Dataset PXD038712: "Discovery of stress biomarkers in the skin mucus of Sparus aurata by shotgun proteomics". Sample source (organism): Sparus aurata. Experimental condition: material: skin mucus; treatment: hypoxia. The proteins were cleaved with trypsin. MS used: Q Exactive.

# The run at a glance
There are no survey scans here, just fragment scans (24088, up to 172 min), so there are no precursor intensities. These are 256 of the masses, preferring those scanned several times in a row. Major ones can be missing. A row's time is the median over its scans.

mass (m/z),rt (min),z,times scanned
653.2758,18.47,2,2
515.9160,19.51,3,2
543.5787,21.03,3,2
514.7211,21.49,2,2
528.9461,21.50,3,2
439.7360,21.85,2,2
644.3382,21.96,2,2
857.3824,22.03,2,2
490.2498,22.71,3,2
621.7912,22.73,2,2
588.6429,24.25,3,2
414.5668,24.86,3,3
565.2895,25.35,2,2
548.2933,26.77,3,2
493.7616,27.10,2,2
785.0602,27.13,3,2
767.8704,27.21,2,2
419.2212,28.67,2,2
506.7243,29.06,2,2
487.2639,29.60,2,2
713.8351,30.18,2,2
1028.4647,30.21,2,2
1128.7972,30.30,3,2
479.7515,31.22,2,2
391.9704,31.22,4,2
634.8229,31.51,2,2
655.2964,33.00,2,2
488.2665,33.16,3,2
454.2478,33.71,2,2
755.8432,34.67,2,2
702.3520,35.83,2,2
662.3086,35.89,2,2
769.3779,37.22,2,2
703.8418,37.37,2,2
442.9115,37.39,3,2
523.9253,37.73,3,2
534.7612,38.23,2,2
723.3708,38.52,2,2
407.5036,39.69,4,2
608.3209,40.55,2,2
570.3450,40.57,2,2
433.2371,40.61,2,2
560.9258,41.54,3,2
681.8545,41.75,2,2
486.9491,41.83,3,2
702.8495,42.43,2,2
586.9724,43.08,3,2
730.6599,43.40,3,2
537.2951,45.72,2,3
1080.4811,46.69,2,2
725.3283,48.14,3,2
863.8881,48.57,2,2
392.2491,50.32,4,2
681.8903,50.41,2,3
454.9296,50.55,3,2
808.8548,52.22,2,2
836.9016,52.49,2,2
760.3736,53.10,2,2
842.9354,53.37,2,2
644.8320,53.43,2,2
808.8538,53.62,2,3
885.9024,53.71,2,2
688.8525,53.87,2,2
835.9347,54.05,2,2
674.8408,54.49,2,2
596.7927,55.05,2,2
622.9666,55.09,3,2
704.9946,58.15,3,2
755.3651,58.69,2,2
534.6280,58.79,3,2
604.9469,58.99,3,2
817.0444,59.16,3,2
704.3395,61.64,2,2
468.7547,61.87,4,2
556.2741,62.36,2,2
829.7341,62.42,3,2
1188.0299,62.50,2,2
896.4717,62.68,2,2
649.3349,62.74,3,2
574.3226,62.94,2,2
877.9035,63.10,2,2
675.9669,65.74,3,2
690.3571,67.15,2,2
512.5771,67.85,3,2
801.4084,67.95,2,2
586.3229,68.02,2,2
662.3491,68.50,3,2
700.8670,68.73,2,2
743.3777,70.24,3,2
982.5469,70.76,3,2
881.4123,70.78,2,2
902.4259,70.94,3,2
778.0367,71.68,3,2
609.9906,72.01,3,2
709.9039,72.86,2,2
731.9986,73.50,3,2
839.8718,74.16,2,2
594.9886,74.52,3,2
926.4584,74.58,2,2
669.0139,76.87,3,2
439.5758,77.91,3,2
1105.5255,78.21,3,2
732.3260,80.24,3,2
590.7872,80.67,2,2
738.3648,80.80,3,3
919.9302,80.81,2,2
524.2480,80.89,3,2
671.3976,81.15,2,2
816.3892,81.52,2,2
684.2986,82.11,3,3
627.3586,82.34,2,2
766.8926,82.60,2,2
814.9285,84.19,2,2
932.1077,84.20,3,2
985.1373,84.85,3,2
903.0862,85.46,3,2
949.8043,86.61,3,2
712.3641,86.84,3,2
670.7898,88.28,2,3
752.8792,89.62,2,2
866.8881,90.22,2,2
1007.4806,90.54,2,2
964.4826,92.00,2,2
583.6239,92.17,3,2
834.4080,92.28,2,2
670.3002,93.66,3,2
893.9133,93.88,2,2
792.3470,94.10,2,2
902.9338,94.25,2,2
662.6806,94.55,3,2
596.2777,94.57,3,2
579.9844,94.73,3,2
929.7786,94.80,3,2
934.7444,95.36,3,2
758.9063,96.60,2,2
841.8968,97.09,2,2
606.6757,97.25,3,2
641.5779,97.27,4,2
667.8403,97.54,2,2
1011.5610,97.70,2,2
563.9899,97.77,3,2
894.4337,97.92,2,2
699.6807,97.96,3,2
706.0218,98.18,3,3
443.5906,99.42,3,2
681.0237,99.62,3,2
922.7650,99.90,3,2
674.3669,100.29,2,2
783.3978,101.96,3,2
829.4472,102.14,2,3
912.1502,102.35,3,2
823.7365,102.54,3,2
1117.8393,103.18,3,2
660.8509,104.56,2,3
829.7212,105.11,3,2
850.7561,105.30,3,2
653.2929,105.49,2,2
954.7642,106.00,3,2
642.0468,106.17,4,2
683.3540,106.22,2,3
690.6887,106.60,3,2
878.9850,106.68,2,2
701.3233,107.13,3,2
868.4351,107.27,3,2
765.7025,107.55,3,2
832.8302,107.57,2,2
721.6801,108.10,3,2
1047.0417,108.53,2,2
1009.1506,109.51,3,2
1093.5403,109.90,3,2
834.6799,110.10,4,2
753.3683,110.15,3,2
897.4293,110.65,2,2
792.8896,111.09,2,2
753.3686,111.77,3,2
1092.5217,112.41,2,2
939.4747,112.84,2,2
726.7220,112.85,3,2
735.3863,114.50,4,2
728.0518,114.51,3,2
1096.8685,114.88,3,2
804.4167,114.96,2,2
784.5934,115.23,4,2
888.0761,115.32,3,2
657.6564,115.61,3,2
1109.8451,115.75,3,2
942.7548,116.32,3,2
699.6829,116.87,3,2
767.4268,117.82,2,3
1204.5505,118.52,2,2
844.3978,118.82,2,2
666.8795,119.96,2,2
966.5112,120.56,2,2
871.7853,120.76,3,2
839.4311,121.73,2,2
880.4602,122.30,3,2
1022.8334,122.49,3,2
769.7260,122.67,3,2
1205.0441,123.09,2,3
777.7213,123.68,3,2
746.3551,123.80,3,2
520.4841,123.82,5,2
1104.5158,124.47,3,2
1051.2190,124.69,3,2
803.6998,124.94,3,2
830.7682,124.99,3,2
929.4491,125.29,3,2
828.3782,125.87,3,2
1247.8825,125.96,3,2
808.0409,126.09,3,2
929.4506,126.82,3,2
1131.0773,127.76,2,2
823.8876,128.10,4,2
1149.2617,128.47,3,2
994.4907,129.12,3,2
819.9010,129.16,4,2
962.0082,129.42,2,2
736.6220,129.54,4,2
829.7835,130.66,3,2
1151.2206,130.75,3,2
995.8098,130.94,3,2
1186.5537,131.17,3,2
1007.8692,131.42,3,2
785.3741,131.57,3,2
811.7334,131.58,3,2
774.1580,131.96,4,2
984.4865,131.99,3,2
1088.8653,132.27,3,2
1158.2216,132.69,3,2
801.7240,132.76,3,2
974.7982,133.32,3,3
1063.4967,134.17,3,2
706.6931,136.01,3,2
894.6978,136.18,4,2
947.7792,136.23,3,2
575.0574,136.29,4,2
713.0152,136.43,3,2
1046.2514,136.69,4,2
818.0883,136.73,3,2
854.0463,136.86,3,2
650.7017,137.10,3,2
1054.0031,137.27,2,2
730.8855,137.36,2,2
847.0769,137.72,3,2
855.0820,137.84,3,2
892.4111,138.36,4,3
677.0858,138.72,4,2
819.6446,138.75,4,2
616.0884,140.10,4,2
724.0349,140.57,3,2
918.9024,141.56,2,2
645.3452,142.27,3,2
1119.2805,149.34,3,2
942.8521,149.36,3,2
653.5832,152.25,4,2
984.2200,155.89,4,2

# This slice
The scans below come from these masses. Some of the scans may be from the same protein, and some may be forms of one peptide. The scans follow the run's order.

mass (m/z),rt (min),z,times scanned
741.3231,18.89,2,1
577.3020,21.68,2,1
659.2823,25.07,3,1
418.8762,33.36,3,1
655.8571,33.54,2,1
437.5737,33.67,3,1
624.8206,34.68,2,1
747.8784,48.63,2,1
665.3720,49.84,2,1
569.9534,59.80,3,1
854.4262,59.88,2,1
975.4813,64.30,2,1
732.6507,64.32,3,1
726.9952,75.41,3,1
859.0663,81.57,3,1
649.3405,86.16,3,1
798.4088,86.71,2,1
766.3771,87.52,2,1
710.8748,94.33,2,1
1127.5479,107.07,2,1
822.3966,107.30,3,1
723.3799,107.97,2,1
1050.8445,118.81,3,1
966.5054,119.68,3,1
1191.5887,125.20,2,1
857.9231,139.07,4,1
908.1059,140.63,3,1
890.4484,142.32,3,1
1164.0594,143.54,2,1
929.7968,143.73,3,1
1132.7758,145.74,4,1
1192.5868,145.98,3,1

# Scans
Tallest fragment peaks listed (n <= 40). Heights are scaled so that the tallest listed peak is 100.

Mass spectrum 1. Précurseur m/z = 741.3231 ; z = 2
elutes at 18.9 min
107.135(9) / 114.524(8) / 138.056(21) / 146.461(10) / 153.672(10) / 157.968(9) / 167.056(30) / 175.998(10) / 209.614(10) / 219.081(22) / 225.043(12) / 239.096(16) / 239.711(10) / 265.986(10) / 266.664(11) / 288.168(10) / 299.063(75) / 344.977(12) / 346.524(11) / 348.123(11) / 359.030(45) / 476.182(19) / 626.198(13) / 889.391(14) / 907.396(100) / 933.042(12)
Assigned peaks: {"907.396": "y8", "219.081": "b2 +AM(+15.99)", "348.123": "b3 +E", "476.182": "b4 +Q", "889.391": "y8-H2O"}
Sequence: AM(+15.99)EQVPQC(+57.02)SSNSK
Estimated confidence: 90%
Other possibilities: nothing close
From: Solute carrier family 4 member 1 adaptor protein (slc4a1ap, A0A671XXQ1)

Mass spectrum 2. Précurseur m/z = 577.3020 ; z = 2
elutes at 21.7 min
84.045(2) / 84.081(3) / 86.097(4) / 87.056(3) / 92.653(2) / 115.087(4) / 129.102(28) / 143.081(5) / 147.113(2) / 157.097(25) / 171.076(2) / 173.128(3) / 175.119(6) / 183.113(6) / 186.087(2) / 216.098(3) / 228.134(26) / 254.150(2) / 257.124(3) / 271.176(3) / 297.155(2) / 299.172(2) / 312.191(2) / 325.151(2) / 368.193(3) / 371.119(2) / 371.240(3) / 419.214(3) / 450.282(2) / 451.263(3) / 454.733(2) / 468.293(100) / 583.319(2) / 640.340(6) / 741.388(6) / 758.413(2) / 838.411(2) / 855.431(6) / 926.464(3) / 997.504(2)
Assigned peaks: {"175.119": "y1 +R", "371.240": "y3 +PV", "468.293": "y4 +P", "583.319": "y5 +D", "640.340": "y6 +G", "741.388": "y7 +T", "855.431": "y8 +N", "926.464": "y9 +A", "997.504": "y10 +A", "157.097": "b2 +GV", "228.134": "b3 +A", "299.172": "b4 +A", "450.282": "y4-H2O", "451.263": "y4-NH3", "838.411": "y8-NH3", "419.214": "y8-H2O 2+", "454.733": "y9-H2O 2+", "129.102": "a2", "271.176": "a4", "115.087": "int. AA-CO", "143.081": "int. AA", "186.087": "int. AN", "216.098": "int. NT", "257.124": "int. AAN", "87.056": "immonium N"}
Sequence: GVAANTGDPPVR
Estimated confidence: 99%
Other possibilities: nothing close
From: Talin 1 (TLN1, A0A671YKR0)

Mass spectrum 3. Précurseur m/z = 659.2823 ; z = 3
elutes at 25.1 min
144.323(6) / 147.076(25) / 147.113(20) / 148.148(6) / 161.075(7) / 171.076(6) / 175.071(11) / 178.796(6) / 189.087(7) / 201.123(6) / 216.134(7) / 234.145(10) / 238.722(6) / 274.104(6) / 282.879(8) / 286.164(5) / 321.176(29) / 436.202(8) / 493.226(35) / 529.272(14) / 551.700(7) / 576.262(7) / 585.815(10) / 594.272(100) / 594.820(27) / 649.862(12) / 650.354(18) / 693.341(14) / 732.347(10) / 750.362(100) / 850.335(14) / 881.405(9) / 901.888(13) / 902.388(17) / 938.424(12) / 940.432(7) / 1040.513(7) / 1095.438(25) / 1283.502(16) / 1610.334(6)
Assigned peaks: {"147.113": "y1 +K", "234.145": "y2 +S", "321.176": "y3 +S", "436.202": "y4 +D", "493.226": "y5 +G", "594.272": "y6 +T", "693.341": "y7 +V", "750.362": "y8 +G", "881.405": "y9 +M", "938.424": "y10 +G", "175.071": "b2 +SS", "850.335": "b8", "1095.438": "b11 +STG", "1283.502": "b13 +MG", "216.134": "y2-H2O", "576.262": "y6-H2O", "732.347": "y8-H2O", "147.076": "a2", "171.076": "int. ST-H2O", "189.087": "int. ST", "201.123": "int. VT", "274.104": "int. TGD"}
Sequence: SSSEDRGMSTGMGVTGDSSK
Estimated confidence: 99%
Other possibilities: nothing close
From: Family with sequence similarity 83 member Hb (fam83hb, A0A671UF93)

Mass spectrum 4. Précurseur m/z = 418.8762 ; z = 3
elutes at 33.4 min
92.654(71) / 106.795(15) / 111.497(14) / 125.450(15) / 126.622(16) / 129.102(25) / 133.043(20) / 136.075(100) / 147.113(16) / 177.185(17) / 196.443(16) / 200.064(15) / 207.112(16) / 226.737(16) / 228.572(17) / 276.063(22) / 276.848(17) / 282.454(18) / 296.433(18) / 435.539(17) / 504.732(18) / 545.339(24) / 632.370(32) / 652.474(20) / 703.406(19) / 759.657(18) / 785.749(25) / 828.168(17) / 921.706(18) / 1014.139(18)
Assigned peaks: {"147.113": "y1 +K", "545.339": "y4 +ELR", "632.370": "y5 +S", "703.406": "y6 +A", "276.063": "b2 +C(+57.02)D", "129.102": "y1-H2O", "133.043": "a1", "136.075": "immonium Y"}
Sequence: C(+57.02)DLYASELRK
Estimated confidence: 99%
Other possibilities: nothing close
From: B30.2/SPRY domain-containing protein (A0A671Y9Y9)

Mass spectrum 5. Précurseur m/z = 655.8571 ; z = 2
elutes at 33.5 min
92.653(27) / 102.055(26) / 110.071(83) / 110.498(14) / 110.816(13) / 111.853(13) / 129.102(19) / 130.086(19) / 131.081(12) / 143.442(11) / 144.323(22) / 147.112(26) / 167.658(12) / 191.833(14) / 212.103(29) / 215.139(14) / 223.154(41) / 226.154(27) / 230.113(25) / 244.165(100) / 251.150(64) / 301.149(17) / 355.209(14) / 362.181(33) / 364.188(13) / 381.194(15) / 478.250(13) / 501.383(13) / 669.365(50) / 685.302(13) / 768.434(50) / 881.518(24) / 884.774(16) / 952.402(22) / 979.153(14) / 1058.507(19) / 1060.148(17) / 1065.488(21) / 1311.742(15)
Assigned peaks: {"147.112": "y1 +K", "355.209": "y3 +HA", "669.365": "y6 +SIN", "768.434": "y7 +V", "881.518": "y8 +L", "230.113": "b3 +ASA", "301.149": "b4 +A", "129.102": "y1-H2O", "130.086": "y1-NH3", "212.103": "b3-H2O", "131.081": "a2", "102.055": "immonium E", "110.071": "immonium H"}
Sequence: ASAAELVSINHAK
Estimated confidence: 99%
Other possibilities: nothing close
From: Si:ch211-210b2.2 (LOC115569421, A0A671TIB5)

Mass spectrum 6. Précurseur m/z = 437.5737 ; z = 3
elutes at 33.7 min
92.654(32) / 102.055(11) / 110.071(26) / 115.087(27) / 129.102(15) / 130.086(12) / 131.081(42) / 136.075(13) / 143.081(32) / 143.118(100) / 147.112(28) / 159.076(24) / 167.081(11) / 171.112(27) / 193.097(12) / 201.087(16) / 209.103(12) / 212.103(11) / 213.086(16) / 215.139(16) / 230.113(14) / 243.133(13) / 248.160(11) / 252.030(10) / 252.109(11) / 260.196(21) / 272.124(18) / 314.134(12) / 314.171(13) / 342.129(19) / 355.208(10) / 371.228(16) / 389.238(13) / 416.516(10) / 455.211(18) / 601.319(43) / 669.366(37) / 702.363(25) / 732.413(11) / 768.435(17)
The same neutral mass as scan 5, in a different charge state and at about the same time. Recurring here: scan 5's b3, y1, y3, y6 and y7.
Assigned peaks: {"147.112": "y1 +K", "355.208": "y3 +HA", "669.366": "y6 +SIN", "768.435": "y7 +V", "159.076": "b2 +AS", "230.113": "b3 +A", "129.102": "y1-H2O", "130.086": "y1-NH3", "212.103": "b3-H2O", "131.081": "a2", "272.124": "int. AAE", "314.171": "int. AEL", "102.055": "immonium E", "110.071": "immonium H"}
Sequence: ASAAELVSINHAK
Estimated confidence: 99%
Other possibilities: nothing close
From: Si:ch211-210b2.2 (LOC115569421, A0A671TIB5)

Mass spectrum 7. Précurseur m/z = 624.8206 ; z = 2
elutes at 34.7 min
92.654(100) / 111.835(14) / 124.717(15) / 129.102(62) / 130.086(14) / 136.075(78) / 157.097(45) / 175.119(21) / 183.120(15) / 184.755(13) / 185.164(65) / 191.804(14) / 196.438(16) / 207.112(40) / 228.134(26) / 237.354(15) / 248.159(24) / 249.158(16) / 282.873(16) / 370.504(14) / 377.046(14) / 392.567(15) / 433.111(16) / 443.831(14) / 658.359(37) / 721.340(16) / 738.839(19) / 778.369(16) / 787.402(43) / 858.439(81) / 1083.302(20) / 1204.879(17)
Assigned peaks: {"175.119": "y1 +R", "658.359": "y6", "787.402": "y7 +E", "858.439": "y8 +A", "157.097": "b2 +GV", "228.134": "b3 +A", "129.102": "a2", "136.075": "immonium Y"}
Sequence: GVAYAEGQNLAR
Estimated confidence: 99%
Other possibilities: nothing close
From: Cytosol aminopeptidase (LAP3, A0A671YJU8)

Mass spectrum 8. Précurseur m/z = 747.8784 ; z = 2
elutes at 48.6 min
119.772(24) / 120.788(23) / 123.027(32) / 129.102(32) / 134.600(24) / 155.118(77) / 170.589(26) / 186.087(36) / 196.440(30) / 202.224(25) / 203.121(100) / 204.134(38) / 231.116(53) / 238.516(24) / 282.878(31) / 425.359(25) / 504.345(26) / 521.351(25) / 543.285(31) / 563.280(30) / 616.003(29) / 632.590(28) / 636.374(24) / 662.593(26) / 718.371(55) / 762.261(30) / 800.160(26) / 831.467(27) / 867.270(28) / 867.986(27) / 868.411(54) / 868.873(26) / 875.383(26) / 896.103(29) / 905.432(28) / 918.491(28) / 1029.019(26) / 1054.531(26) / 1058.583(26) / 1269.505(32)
Assigned peaks: {"204.134": "y2 +GK", "718.371": "y7", "918.491": "y9 +SI", "231.116": "b2 +VM", "129.102": "y1-H2O", "203.121": "a2"}
Sequence: VMGSTTSINTLGEGK
Estimated confidence: 90%
Other possibilities: nothing close
From: Family with sequence similarity 83 member Hb (fam83hb, A0A671UF93)

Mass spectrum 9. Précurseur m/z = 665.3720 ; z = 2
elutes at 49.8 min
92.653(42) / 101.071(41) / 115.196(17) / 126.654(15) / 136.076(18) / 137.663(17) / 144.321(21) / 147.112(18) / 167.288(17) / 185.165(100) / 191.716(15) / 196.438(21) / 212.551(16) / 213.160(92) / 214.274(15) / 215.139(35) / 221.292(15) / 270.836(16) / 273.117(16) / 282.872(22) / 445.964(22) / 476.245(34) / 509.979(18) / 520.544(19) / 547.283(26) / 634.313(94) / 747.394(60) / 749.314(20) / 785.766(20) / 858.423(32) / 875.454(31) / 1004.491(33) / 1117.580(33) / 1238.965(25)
Assigned peaks: {"147.112": "y1 +K", "476.245": "y4 +NSQ", "547.283": "y5 +A", "634.313": "y6 +S", "747.394": "y7 +I", "875.454": "y8 +Q", "1004.491": "y9 +E", "1117.580": "y10 +L", "213.160": "b2 +VI", "858.423": "y8-NH3", "185.165": "a2", "273.117": "int. SAN", "101.071": "immonium Q"}
Sequence: VILEQISANSQK
Estimated confidence: 99%
Other possibilities: nothing close
From: Family with sequence similarity 83 member Hb (fam83hb, A0A671UF93)

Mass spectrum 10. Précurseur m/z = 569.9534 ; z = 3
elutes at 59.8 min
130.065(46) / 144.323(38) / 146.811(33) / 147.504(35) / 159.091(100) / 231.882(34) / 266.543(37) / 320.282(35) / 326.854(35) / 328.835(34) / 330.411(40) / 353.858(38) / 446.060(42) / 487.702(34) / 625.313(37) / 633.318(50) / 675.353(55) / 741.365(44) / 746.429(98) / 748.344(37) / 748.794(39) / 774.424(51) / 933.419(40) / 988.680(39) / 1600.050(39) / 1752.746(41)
Assigned peaks: {"633.318": "y6", "748.344": "y7 +D", "675.353": "b6", "774.424": "b7 +V", "746.429": "a7", "159.091": "immonium W"}
Sequence: GAIRYNVWDTAGQEK
Estimated confidence: 90%
Other possibilities: nothing close
From: GTP-binding nuclear protein Ran (RAN, A0A671V8D0)

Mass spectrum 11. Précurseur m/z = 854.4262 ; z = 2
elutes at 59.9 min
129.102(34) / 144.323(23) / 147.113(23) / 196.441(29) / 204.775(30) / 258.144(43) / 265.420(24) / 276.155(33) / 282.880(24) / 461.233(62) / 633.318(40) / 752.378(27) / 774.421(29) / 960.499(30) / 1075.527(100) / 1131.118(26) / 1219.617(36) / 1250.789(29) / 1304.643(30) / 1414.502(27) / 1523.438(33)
Assigned peaks: {"147.113": "y1 +K", "276.155": "y2 +E", "461.233": "y4 +GQ", "633.318": "y6 +TA", "774.421": "b7", "960.499": "b8 +W", "1075.527": "b9 +D", "1304.643": "b12 +TAG", "129.102": "y1-H2O", "258.144": "y2-H2O"}
Sequence: GAIRYNVWDTAGQEK
Estimated confidence: 99%
Other possibilities: nothing close
From: GTP-binding nuclear protein Ran (RAN, A0A671V8D0)

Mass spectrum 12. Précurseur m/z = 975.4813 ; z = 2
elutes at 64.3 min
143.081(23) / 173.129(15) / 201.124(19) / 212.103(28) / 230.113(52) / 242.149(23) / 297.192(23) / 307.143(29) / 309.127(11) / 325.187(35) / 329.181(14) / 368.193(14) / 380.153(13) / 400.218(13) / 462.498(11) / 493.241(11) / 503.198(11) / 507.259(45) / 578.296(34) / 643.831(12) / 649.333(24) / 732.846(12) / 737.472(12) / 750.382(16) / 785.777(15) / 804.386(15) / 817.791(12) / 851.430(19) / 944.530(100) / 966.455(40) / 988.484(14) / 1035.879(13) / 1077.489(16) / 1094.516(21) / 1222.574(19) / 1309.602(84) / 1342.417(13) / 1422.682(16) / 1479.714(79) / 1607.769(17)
Assigned peaks: {"307.143": "y2 +C(+57.02)K", "507.259": "y4 +SL", "578.296": "y5 +A", "649.333": "y6 +A", "750.382": "y7 +T", "851.430": "y8 +T", "966.455": "y9 +D", "1094.516": "y10 +Q", "1222.574": "y11 +Q", "1309.602": "y12 +S", "1422.682": "y13 +L", "1479.714": "y14 +G", "1607.769": "y15 +Q", "804.386": "y15 2+", "143.081": "b2 +AA", "230.113": "b3 +S", "1077.489": "y10-NH3", "212.103": "b3-H2O", "325.187": "b4-H2O", "173.129": "int. SL-CO", "201.124": "int. SL", "242.149": "int. LQ", "329.181": "int. SLQ", "400.218": "int. ASLQ"}
Sequence: AASLQGLSQQDTTAASLC(+57.02)K
Estimated confidence: 99%
Other possibilities: nothing close
From: Chromosome 17 open reading frame 75 (C17orf75, A0A671X414)

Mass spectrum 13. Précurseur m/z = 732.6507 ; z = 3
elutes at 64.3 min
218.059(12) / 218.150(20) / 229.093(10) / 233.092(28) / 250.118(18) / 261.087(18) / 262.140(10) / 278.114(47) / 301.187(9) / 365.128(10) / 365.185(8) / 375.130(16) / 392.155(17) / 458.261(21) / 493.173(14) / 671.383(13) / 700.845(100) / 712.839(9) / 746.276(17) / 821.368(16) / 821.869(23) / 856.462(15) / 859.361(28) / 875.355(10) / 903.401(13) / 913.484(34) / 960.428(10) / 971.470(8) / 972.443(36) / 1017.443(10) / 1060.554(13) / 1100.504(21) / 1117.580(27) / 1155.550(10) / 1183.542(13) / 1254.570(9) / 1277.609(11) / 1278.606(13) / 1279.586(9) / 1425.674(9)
Assigned peaks: {"262.140": "y2 +DK", "458.261": "y4 +PV", "671.383": "y6 +GR", "856.462": "y8 +GQ", "913.484": "y9 +G", "1060.554": "y10 +F", "1117.580": "y11 +G", "1277.609": "y12 +C(+57.02)", "712.839": "y13 2+ +F", "821.368": "y15 2+ +GC(+57.02)", "278.114": "b2 +YN", "392.155": "b3 +N", "261.087": "b2-NH3", "375.130": "b3-NH3", "250.118": "a2", "365.128": "int. GC(+57.02)F", "821.869": "y15 2+ isotope", "1278.606": "y12 isotope"}
Sequence: YNNYGC(+57.02)FC(+57.02)GFGGQGRPVDK
Estimated confidence: 99%
Other possibilities: nothing close
From: Phospholipase A2 (LOC115581315, A0A671U8E6)

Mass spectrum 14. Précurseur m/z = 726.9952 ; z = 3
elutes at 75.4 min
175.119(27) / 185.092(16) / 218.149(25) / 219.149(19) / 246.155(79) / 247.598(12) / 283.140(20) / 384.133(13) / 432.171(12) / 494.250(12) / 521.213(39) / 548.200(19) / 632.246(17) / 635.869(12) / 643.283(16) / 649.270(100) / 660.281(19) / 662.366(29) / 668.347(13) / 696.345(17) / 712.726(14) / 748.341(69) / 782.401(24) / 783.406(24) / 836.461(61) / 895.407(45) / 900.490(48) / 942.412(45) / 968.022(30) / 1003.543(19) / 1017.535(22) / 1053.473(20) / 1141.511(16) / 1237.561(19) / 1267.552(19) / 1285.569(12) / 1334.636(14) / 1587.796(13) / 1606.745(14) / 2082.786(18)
Assigned peaks: {"175.119": "y1 +R", "246.155": "y2 +A", "521.213": "y4 +C(+57.02)D", "649.270": "y5 +Q", "748.341": "y6 +V", "895.407": "y7 +F", "1053.473": "y9 +GT", "1237.561": "y11 +PS", "283.140": "b3 +GPQ", "696.345": "b6 +LYH", "942.412": "b8 +MD", "632.246": "y5-NH3", "668.347": "a6", "185.092": "int. PS", "384.133": "int. HMD", "432.171": "int. YHM"}
Sequence: GPQLYHMDPSGTFVQC(+57.02)DAR
Estimated confidence: 99%
Other possibilities: nothing close
From: Proteasome subunit alpha type (PSMA5, A0A2R2YUM3)

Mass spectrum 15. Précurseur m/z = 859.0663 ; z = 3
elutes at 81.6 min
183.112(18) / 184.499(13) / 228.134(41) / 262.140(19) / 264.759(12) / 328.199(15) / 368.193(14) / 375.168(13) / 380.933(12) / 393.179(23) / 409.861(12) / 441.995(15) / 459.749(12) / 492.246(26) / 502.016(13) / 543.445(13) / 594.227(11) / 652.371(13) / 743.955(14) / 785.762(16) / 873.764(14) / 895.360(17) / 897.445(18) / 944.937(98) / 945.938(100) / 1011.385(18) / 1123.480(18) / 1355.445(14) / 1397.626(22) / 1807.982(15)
Assigned peaks: {"262.140": "y2 +DK", "393.179": "y3 +M", "492.246": "y4 +V", "895.360": "y8", "1123.480": "y10 +LD", "944.937": "y17 2+", "228.134": "b3 +GVA", "375.168": "y3-H2O"}
Sequence: GVAANTGDPPVRNAMLDC(+57.02)AGDVMDK with an M+1 precursor
Estimated confidence: 90%
Other possibilities: nothing close
From: Talin 1 (TLN1, A0A671YKR0)

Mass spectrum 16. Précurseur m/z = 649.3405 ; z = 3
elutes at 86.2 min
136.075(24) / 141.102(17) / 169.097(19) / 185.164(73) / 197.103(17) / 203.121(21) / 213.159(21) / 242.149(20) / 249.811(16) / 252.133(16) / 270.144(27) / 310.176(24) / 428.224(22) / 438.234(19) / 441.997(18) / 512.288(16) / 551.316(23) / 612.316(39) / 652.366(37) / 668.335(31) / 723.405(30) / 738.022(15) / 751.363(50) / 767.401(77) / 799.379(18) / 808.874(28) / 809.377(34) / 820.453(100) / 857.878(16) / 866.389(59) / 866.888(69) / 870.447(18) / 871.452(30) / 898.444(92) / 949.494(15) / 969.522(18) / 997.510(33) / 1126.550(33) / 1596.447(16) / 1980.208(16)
Assigned peaks: {"310.176": "y2 +YK", "438.234": "y3 +Q", "551.316": "y4 +L", "652.366": "y5 +T", "723.405": "y6 +A", "820.453": "y7 +P", "949.494": "y8 +E", "428.224": "b4", "767.401": "b7 +PLE", "898.444": "b8 +M", "997.510": "b9 +V", "1126.550": "b10 +E", "870.447": "a8", "969.522": "a9", "141.102": "int. PA-CO", "169.097": "int. PA", "242.149": "int. LQ", "252.133": "int. PAT-H2O", "270.144": "int. PAT", "136.075": "immonium Y"}
Sequence: VN(+0.98)GRPLEMVEPATLQYK
Estimated confidence: 90%
Other possibilities: nothing close
From: Small ribosomal subunit protein uS9 (RPS16, A0A671XB65)

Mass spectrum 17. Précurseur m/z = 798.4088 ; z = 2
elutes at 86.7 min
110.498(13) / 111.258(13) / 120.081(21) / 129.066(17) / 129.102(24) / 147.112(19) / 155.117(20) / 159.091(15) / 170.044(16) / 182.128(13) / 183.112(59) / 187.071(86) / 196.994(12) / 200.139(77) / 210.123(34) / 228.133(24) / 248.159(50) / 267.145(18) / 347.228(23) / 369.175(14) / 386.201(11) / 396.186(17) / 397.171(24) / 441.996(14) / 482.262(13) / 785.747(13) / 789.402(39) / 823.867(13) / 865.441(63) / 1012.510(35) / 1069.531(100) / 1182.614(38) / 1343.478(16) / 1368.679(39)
Assigned peaks: {"147.112": "y1 +K", "248.159": "y2 +T", "347.228": "y3 +V", "865.441": "y8", "1012.510": "y9 +F", "1069.531": "y10 +G", "1182.614": "y11 +L", "1368.679": "y13 +GE", "228.133": "b2 +QV", "129.102": "y1-H2O", "210.123": "b2-H2O", "267.145": "b3-H2O", "396.186": "b4-H2O", "397.171": "b4-NH3", "200.139": "a2", "789.402": "p-H2O 2+", "187.071": "int. GE", "120.081": "immonium F"}
Sequence: QVGELGFSC(+57.02)TGLVTK
Estimated confidence: 99%
Other possibilities: nothing close
From: Talin 1 (TLN1, A0A671YKR0)

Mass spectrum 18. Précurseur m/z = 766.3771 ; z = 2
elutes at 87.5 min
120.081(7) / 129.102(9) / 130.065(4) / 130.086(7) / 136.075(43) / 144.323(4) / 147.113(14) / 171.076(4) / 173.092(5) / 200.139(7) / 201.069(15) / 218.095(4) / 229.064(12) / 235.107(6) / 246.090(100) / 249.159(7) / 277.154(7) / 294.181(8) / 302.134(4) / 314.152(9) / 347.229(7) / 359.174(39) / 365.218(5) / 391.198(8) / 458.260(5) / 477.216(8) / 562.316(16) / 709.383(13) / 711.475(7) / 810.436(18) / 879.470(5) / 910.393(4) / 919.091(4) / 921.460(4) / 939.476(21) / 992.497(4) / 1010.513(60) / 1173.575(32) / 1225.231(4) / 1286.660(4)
Assigned peaks: {"147.113": "y1 +K", "347.229": "y3 +TV", "562.316": "y5 +SQ", "709.383": "y6 +F", "810.436": "y7 +T", "939.476": "y8 +E", "1010.513": "y9 +A", "1173.575": "y10 +Y", "1286.660": "y11 +L", "246.090": "b2 +MN", "359.174": "b3 +L", "129.102": "y1-H2O", "130.086": "y1-NH3", "458.260": "y4-NH3", "921.460": "y8-H2O", "992.497": "y9-H2O", "229.064": "b2-NH3", "218.095": "a2", "235.107": "int. YA", "249.159": "int. LY-CO", "277.154": "int. LY", "302.134": "int. AET", "391.198": "int. NLY", "120.081": "immonium F", "136.075": "immonium Y"}
Sequence: MNLYAETFSQTVK
Estimated confidence: 99%
Other possibilities: nothing close
From: Si:ch211-210b2.2 (LOC115569421, A0A671TIB5)

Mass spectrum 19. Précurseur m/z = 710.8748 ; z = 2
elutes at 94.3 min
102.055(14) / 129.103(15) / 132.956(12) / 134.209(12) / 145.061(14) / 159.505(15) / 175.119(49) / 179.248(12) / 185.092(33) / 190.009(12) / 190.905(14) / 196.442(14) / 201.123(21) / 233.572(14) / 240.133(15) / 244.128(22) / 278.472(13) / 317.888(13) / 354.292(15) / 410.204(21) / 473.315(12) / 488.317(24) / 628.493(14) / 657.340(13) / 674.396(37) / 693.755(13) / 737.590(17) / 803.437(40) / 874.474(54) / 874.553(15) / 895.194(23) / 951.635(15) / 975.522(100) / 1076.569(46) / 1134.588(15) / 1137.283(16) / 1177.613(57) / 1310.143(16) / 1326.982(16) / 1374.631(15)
Assigned peaks: {"175.119": "y1 +R", "488.317": "y4 +SLL", "674.396": "y5 +W", "803.437": "y6 +E", "874.474": "y7 +A", "975.522": "y8 +T", "1076.569": "y9 +T", "1177.613": "y10 +T", "145.061": "b2 +SG", "244.128": "b3 +V", "201.123": "int. VT", "102.055": "immonium E"}
Sequence: SGVTTTAEWSLLR
Estimated confidence: 99%
Other possibilities: nothing close
From: Si:ch211-210b2.2 (LOC115569421, A0A671TIB5)

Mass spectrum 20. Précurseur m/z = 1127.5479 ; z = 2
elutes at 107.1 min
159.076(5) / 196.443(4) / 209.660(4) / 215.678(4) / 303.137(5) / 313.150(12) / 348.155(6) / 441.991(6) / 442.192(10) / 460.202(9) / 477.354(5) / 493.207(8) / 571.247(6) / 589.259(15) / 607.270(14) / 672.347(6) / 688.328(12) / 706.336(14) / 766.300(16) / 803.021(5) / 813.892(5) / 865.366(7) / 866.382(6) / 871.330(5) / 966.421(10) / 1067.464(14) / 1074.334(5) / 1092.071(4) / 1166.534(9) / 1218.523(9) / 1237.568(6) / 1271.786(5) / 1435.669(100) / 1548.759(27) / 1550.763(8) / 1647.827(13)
Assigned peaks: {"493.207": "y4", "766.300": "y7 +GSE", "865.366": "y8 +V", "966.421": "y9 +T", "1067.464": "y10 +T", "1166.534": "y11 +V", "1237.568": "y12 +A", "1435.669": "y14 +PT", "1548.759": "y15 +L", "1647.827": "y16 +V", "159.076": "b2 +SA", "460.202": "b5 +TAE", "607.270": "b6 +F", "706.336": "b7 +V", "313.150": "b4-H2O", "442.192": "b5-H2O", "589.259": "b6-H2O", "688.328": "b7-H2O", "348.155": "int. AEF"}
Sequence: SATAEFVLPTAVTTVGSEC(+57.02)DAK
Estimated confidence: 99%
Other possibilities: nothing close
From: Lysosomal-associated membrane protein 2 (LAMP2, A0A671X3B7)

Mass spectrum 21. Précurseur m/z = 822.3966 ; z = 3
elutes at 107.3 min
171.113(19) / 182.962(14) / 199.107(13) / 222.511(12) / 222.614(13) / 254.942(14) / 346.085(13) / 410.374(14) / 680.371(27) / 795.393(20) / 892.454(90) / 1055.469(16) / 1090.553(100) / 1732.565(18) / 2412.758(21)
Assigned peaks: {"680.371": "y6", "795.393": "y7 +D", "892.454": "y8 +P", "1090.553": "y10 +PT", "171.113": "int. GL", "199.107": "int. PT"}
Sequence: SSSTGNLLENDGSLPTPDYGLTAR
Estimated confidence: 60%
Other possibilities: nothing close
From: BAR/IMD domain-containing adapter protein 2 (BAIAP2, A0A671Z0D5), if the peptide is right

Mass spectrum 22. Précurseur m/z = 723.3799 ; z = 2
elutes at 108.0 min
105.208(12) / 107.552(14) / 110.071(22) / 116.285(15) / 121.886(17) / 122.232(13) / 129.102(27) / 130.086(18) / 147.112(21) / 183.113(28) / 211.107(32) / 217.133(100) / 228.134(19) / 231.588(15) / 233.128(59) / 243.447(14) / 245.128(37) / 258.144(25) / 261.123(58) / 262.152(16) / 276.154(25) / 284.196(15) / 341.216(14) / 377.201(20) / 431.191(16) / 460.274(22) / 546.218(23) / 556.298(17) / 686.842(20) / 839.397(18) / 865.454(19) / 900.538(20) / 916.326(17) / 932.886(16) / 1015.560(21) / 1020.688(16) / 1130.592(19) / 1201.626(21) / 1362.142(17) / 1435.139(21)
Assigned peaks: {"147.112": "y1 +K", "276.154": "y2 +E", "460.274": "y4 +AI", "900.538": "y8", "1015.560": "y9 +D", "1130.592": "y10 +D", "1201.626": "y11 +A", "245.128": "b2 +PF", "431.191": "b4 +AD", "546.218": "b5 +D", "129.102": "y1-H2O", "130.086": "y1-NH3", "258.144": "y2-H2O", "217.133": "a2", "284.196": "int. LVA"}
Sequence: PFADDEVLVAIEK
Estimated confidence: 99%
Other possibilities: nothing close
From: U5 small nuclear ribonucleoprotein 200 kDa helicase (SNRNP200, A0A671XRR3)

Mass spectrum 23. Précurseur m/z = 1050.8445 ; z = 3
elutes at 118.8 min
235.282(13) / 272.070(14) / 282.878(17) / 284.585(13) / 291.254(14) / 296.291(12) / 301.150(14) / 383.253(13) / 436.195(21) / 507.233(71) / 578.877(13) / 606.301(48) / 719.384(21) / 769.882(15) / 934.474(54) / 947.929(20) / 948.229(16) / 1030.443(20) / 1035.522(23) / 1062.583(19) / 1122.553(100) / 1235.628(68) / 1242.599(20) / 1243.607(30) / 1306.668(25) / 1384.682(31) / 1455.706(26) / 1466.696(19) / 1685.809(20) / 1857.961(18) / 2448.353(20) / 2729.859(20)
Assigned peaks: {"436.195": "y3 +C(+57.02)TR", "507.233": "y4 +A", "606.301": "y5 +V", "719.384": "y6 +L", "934.474": "y8 +SQ", "1035.522": "y9 +T", "1122.553": "y10 +S", "1235.628": "y11 +L", "1306.668": "y12 +A", "1466.696": "y13 +C(+57.02)", "1030.443": "b9", "1242.599": "b11 +VI", "1384.682": "b13 +AA", "1455.706": "b14 +A", "769.882": "b15-H2O 2+", "301.150": "int. ATQ", "1243.607": "b11 isotope"}
Sequence: TEDSAQQNRVIAAATQC(+57.02)ALSTSQLVAC(+57.02)TR
Estimated confidence: 99%
Other possibilities: nothing close
From: Talin 1 (TLN1, A0A671YKR0)

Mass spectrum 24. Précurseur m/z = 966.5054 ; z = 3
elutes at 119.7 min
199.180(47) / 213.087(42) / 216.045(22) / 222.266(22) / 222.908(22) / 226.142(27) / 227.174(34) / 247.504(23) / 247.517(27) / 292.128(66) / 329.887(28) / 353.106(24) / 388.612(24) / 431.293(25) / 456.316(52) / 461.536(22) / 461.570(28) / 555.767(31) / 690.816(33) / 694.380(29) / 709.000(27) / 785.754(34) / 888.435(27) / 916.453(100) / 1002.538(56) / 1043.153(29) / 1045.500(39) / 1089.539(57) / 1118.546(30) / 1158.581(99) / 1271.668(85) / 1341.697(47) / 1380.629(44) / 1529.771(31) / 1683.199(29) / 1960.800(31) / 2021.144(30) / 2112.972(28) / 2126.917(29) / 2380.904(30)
Assigned peaks: {"456.316": "y4", "916.453": "y8", "1045.500": "y9 +E", "1158.581": "y10 +I", "1271.668": "y11 +L", "292.128": "b2 +YQ", "1002.538": "b8", "1341.697": "b12"}
Sequence: YQIEVNRVPAGNWVLIEGC(+57.02)DQPIVK
Estimated confidence: 90%
Other possibilities: nothing close
From: 116 kDa U5 small nuclear ribonucleoprotein component (EFTUD2, A0A671W2B2)

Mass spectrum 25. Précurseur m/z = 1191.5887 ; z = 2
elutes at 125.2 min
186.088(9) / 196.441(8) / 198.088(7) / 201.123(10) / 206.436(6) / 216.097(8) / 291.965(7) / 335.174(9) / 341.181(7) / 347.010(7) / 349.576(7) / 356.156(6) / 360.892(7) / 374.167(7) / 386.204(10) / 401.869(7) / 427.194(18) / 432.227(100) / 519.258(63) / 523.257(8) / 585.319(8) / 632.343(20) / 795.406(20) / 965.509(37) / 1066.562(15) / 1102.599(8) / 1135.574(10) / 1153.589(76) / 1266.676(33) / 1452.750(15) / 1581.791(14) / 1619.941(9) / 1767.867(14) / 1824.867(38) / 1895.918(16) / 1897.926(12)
Assigned peaks: {"335.174": "y3 +GMK", "432.227": "y4 +P", "519.258": "y5 +S", "632.343": "y6 +L", "795.406": "y7 +Y", "965.509": "y9 +GL", "1066.562": "y10 +T", "1153.589": "y11 +S", "1266.676": "y12 +I", "1452.750": "y13 +W", "1581.791": "y14 +E", "1767.867": "y16 +GE", "1824.867": "y17 +G", "1895.918": "y18 +A", "201.123": "b2 +IS", "386.204": "b4 +AN", "1135.574": "y11-H2O", "186.088": "int. AN", "198.088": "int. NT-H2O", "216.097": "int. NT", "374.167": "int. SANT"}
Sequence: ISANTAGGEEWISTGLYLSPGMK
Estimated confidence: 99%
Other possibilities: nothing close
From: Si:ch211-210b2.2 (LOC115569421, A0A671TIB5)

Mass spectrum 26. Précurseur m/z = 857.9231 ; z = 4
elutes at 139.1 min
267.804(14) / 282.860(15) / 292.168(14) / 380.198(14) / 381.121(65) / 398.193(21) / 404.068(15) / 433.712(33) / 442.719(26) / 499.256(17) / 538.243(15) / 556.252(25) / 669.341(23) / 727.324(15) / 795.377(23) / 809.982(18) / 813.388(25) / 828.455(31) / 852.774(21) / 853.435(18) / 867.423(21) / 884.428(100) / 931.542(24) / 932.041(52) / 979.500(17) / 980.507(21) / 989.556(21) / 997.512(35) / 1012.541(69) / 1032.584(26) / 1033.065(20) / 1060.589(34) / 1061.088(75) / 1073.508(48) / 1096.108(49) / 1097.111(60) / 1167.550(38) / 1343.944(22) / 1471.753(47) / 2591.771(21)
Assigned peaks: {"828.455": "y7", "1012.541": "y9 +PS", "1471.753": "y13", "556.252": "b5", "669.341": "b6 +L", "813.388": "b8 +GS", "884.428": "b9 +A", "442.719": "b9 2+", "997.512": "b10 +L", "499.256": "b10 2+", "538.243": "b5-H2O", "795.377": "b8-H2O", "398.193": "b8-H2O 2+", "433.712": "b9-H2O 2+", "979.500": "b10-H2O", "980.507": "b10-H2O isotope"}
Sequence: HMSSILGSALVTSPLC(+57.02)DGMPTNFPSPEELRGK
Estimated confidence: 90%
Other possibilities: nothing close
From: Phosphoinositide phospholipase C (PLCD1, A0A671Y6Q8)

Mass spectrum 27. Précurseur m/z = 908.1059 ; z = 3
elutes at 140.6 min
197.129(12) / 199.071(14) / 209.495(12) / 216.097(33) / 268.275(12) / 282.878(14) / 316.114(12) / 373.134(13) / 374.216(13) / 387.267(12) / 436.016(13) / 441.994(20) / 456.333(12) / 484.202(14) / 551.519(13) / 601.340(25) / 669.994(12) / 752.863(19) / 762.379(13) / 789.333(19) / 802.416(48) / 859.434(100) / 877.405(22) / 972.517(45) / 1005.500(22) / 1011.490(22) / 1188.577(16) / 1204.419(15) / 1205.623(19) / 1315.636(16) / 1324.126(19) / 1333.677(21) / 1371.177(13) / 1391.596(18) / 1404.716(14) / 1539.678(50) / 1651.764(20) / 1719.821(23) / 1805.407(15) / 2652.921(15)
Assigned peaks: {"387.267": "y3 +VLR", "762.379": "y6 +EMD", "877.405": "y7 +D", "1005.500": "y8 +K", "1205.623": "y10 +SL", "1333.677": "y11 +Q", "1404.716": "y12 +A", "1719.821": "y15 +ADE", "216.097": "b2 +SQ", "199.071": "b2-NH3", "316.114": "int. ADE", "373.134": "int. NEE"}
Sequence: SQNEELTSLADEAQSLKDEMDVLR with an M+1 precursor
Estimated confidence: 90%
Other possibilities: nothing close
From: Protein Hook homolog 3 (HOOK3, A0A671XCD0)

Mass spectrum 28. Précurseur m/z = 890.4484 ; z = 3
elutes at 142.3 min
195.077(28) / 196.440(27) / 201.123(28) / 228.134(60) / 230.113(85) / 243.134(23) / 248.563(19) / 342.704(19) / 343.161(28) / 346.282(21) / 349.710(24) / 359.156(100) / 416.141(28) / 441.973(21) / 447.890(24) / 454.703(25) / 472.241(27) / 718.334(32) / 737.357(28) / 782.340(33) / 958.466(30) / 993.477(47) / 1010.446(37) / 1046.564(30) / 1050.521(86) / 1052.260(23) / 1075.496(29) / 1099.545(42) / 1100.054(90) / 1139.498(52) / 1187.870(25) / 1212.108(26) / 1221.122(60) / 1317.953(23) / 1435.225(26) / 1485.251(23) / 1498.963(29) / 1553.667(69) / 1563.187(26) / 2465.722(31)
Assigned peaks: {"993.477": "y17 2+", "1099.545": "y19 2+ +VL", "230.113": "b2 +TQ", "359.156": "b3 +E", "472.241": "b4 +I", "1212.108": "y21-NH3 2+", "343.161": "int. IDN", "1100.054": "y19 2+ isotope"}
Sequence: TQEIVLADVIDNDSWRLWPAGDR
Estimated confidence: 60%
Other possibilities: nothing close
From: PurE domain-containing protein (PAICS, A0A671TYT7), if the peptide is right
Probably co-isolated: INADDIEEVMEM(+15.99)LDK/2 at m/z 890.90, with b2 228.134, y6 782.340, y8 1010.446, y9 1139.498, y13 1553.667

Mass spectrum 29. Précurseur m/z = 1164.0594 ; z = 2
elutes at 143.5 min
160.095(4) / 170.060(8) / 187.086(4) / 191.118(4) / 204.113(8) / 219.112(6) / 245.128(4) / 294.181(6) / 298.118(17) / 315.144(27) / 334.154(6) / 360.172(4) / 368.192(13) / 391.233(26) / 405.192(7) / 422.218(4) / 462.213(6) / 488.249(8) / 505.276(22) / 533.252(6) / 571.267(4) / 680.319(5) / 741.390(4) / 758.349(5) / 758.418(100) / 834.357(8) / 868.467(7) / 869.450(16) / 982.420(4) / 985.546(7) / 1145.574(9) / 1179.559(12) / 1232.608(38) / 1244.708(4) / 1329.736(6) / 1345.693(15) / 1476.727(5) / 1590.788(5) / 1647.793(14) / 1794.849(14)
Assigned peaks: {"294.181": "y2 +FK", "391.233": "y3 +P", "505.276": "y4 +N", "758.418": "y7 +PGV", "985.546": "y9 +VQ", "1145.574": "y10 +C(+57.02)", "1232.608": "y11 +S", "1345.693": "y12 +I", "1476.727": "y13 +M", "1590.788": "y14 +N", "1647.793": "y15 +G", "1794.849": "y16 +F", "219.112": "b2 +AF", "405.192": "b3 +W", "533.252": "b4 +Q", "680.319": "b5 +F", "982.420": "b8 +GNM", "488.249": "y4-NH3", "741.390": "y7-NH3", "869.450": "y8-NH3", "834.357": "b7-NH3", "191.118": "a2", "245.128": "int. PF", "315.144": "int. WQ", "334.154": "int. FW", "368.192": "int. PGVN", "462.213": "int. FWQ"}
Sequence: AFWQFGNMISC(+57.02)VQPGVNPFK
Estimated confidence: 99%
Other possibilities: nothing close
From: Phospholipase A2 (LOC115581315, A0A671U8E6)

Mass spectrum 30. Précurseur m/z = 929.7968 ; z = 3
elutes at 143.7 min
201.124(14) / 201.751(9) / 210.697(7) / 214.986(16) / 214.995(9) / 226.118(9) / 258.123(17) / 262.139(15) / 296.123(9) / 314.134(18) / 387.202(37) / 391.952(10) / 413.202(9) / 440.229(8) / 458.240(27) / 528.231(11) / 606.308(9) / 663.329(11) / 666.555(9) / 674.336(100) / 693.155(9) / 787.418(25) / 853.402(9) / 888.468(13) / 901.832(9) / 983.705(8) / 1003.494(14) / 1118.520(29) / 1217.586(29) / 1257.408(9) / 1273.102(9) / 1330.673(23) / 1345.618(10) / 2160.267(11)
Assigned peaks: {"262.139": "y2 +DK", "674.336": "y6", "787.418": "y7 +L", "888.468": "y8 +T", "1003.494": "y9 +D", "1118.520": "y10 +D", "1217.586": "y11 +V", "1330.673": "y12 +L", "201.124": "b2 +SI", "387.202": "b3 +W", "458.240": "b4 +A", "440.229": "b4-H2O", "258.123": "int. WA", "296.123": "int. PDT-H2O", "314.134": "int. PDT", "413.202": "int. PSEV", "528.231": "int. PSEVD"}
Sequence: SIWAFGPDTTGPNILVDDTLPSEVDK
Estimated confidence: 90%
Other possibilities: nothing close
From: 116 kDa U5 small nuclear ribonucleoprotein component (EFTUD2, A0A671W2B2)

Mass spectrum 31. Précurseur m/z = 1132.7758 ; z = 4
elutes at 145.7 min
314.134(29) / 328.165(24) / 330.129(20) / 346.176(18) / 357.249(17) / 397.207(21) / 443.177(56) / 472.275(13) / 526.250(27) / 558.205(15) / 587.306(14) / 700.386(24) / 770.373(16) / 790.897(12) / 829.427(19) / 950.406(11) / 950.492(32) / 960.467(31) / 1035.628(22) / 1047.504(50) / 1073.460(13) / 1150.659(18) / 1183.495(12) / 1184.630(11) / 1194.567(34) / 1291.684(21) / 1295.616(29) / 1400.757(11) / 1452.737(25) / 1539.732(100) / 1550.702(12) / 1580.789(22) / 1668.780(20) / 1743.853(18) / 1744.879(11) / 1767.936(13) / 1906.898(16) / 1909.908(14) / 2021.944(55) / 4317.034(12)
Assigned peaks: {"357.249": "y3 +LPK", "472.275": "y4 +D", "587.306": "y5 +D", "700.386": "y6 +L", "829.427": "y7 +E", "960.467": "y8 +M", "1047.504": "y9 +S", "1194.567": "y10 +F", "1295.616": "y11 +T", "1539.732": "y13 +PF", "770.373": "y13 2+", "1668.780": "y14 +E", "950.492": "b9", "1452.737": "b13", "1580.789": "b14 +Q", "790.897": "b14 2+", "1743.853": "b15 +Y", "2021.944": "b17 +YD", "314.134": "int. DPT", "328.165": "int. PFT-H2O", "330.129": "int. EEA", "346.176": "int. PFT", "397.207": "int. EPVA", "443.177": "int. PTDE", "526.250": "int. PVAEE"}
Sequence: ISVEEALAHPYLEQYYDPTDEPVAEEPFTFSMELDDLPK
Estimated confidence: 90%
Other possibilities: nothing close
From: Mitogen-activated protein kinase (MAPK3, A0A671UCI2)

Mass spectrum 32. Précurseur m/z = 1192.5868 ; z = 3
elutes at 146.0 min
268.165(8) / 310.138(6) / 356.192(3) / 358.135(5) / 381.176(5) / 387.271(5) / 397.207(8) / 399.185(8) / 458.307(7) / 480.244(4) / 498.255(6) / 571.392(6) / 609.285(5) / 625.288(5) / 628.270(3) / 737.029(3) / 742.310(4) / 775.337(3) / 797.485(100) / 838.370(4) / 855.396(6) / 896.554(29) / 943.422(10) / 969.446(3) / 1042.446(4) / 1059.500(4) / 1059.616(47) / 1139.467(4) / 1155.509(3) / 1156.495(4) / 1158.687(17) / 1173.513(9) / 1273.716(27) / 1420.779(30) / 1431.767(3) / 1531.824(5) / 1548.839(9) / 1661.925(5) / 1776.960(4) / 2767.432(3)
Assigned peaks: {"387.271": "y3 +LVR", "458.307": "y4 +A", "571.392": "y5 +L", "797.485": "y7 +PE", "896.554": "y8 +V", "1059.616": "y9 +Y", "1158.687": "y10 +V", "1273.716": "y11 +D", "1420.779": "y12 +F", "1548.839": "y13 +Q", "1661.925": "y14 +L", "399.185": "b4", "498.255": "b5 +V", "1173.513": "b11", "1531.824": "y13-NH3", "310.138": "b3-H2O", "381.176": "b4-H2O", "480.244": "b5-H2O", "609.285": "b6-H2O", "1042.446": "b10-NH3", "1155.509": "b11-H2O", "1156.495": "b11-NH3", "268.165": "int. PAV", "356.192": "int. NLQ", "358.135": "int. ENN", "397.207": "int. PAVE", "628.270": "int. PTWNE", "742.310": "int. PTWNEN"}
Sequence: ETPAVENNGFNPTWNENLQFDVYVPELALVR
Estimated confidence: 99%
Other possibilities: nothing close
From: Phosphoinositide phospholipase C (PLCD1, A0A671Y6Q8)

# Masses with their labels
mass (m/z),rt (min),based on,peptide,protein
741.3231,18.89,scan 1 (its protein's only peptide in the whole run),AM(+15.99)EQVPQC(+57.02)SSNSK,slc4a1ap (rests on one peptide)
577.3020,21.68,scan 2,GVAANTGDPPVR,TLN1
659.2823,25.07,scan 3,SSSEDRGMSTGMGVTGDSSK,fam83hb
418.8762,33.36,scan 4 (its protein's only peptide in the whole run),C(+57.02)DLYASELRK,B30.2/SPRY domain-containing protein (A0A671Y9Y9) (rests on one peptide)
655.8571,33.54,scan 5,ASAAELVSINHAK,Si:ch211-210b2.2 (A0A671TIB5)
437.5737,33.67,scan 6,ASAAELVSINHAK,Si:ch211-210b2.2 (A0A671TIB5)
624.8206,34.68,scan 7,GVAYAEGQNLAR,LAP3
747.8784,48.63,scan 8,VMGSTTSINTLGEGK,fam83hb
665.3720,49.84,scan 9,VILEQISANSQK,fam83hb
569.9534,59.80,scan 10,GAIRYNVWDTAGQEK,RAN
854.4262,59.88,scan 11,GAIRYNVWDTAGQEK,RAN
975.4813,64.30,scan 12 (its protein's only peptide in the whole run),AASLQGLSQQDTTAASLC(+57.02)K,C17orf75 (rests on one peptide)
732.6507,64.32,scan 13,YNNYGC(+57.02)FC(+57.02)GFGGQGRPVDK,Phospholipase A2 (A0A671U8E6)
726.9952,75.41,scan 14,GPQLYHMDPSGTFVQC(+57.02)DAR,PSMA5
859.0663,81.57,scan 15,GVAANTGDPPVRNAMLDC(+57.02)AGDVMDK with an M+1 precursor,TLN1
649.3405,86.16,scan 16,VN(+0.98)GRPLEMVEPATLQYK,RPS16
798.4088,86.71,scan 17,QVGELGFSC(+57.02)TGLVTK,TLN1
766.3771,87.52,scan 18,MNLYAETFSQTVK,Si:ch211-210b2.2 (A0A671TIB5)
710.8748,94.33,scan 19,SGVTTTAEWSLLR,Si:ch211-210b2.2 (A0A671TIB5)
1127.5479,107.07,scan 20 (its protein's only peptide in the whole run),SATAEFVLPTAVTTVGSEC(+57.02)DAK,LAMP2 (rests on one peptide)
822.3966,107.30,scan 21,SSSTGNLLENDGSLPTPDYGLTAR (uncertain),"BAIAP2, if the peptide is right"
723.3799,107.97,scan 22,PFADDEVLVAIEK,SNRNP200
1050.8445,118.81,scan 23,TEDSAQQNRVIAAATQC(+57.02)ALSTSQLVAC(+57.02)TR,TLN1
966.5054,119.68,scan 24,YQIEVNRVPAGNWVLIEGC(+57.02)DQPIVK,EFTUD2
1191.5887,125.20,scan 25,ISANTAGGEEWISTGLYLSPGMK,Si:ch211-210b2.2 (A0A671TIB5)
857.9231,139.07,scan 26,HMSSILGSALVTSPLC(+57.02)DGMPTNFPSPEELRGK,PLCD1
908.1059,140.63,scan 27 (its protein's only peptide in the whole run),SQNEELTSLADEAQSLKDEMDVLR with an M+1 precursor,HOOK3 (rests on one peptide)
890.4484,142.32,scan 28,TQEIVLADVIDNDSWRLWPAGDR (uncertain),"PAICS, if the peptide is right"
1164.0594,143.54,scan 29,AFWQFGNMISC(+57.02)VQPGVNPFK,Phospholipase A2 (A0A671U8E6)
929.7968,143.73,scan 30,SIWAFGPDTTGPNILVDDTLPSEVDK,EFTUD2
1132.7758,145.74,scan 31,ISVEEALAHPYLEQYYDPTDEPVAEEPFTFSMELDDLPK,MAPK3
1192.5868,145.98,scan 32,ETPAVENNGFNPTWNENLQFDVYVPELALVR,PLCD1

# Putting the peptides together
- Scans 2, 15, 17 and 23: 4 peptides of Talin 1 (TLN1, A0A671YKR0). These scans cover residues 700-728, 1143-1167 and 1921-1935 of its 2545 residues.
- Scans 3, 8 and 9: 3 peptides of Family with sequence similarity 83 member Hb (fam83hb, A0A671UF93). These scans cover residues 1007-1021, 1050-1069 and 1121-1132 of its 1202 residues.
- Scans 5, 6, 18, 19 and 25: 4 peptides of Si:ch211-210b2.2 (LOC115569421, A0A671TIB5). These scans cover residues 539-561, 646-658, 739-751 and 869-881 of its 918 residues.
- Scans 13 and 29: 2 peptides of Phospholipase A2 (LOC115581315, A0A671U8E6). These scans cover residues 26-64 of its 155 residues.
- Scans 24 and 30: 2 peptides of 116 kDa U5 small nuclear ribonucleoprotein component (EFTUD2, A0A671W2B2). These scans cover residues 536-560 and 730-755 of its 971 residues.
- Scans 26 and 32: 2 peptides of Phosphoinositide phospholipase C (PLCD1, A0A671Y6Q8). These scans cover residues 400-431 and 669-699 of its 756 residues.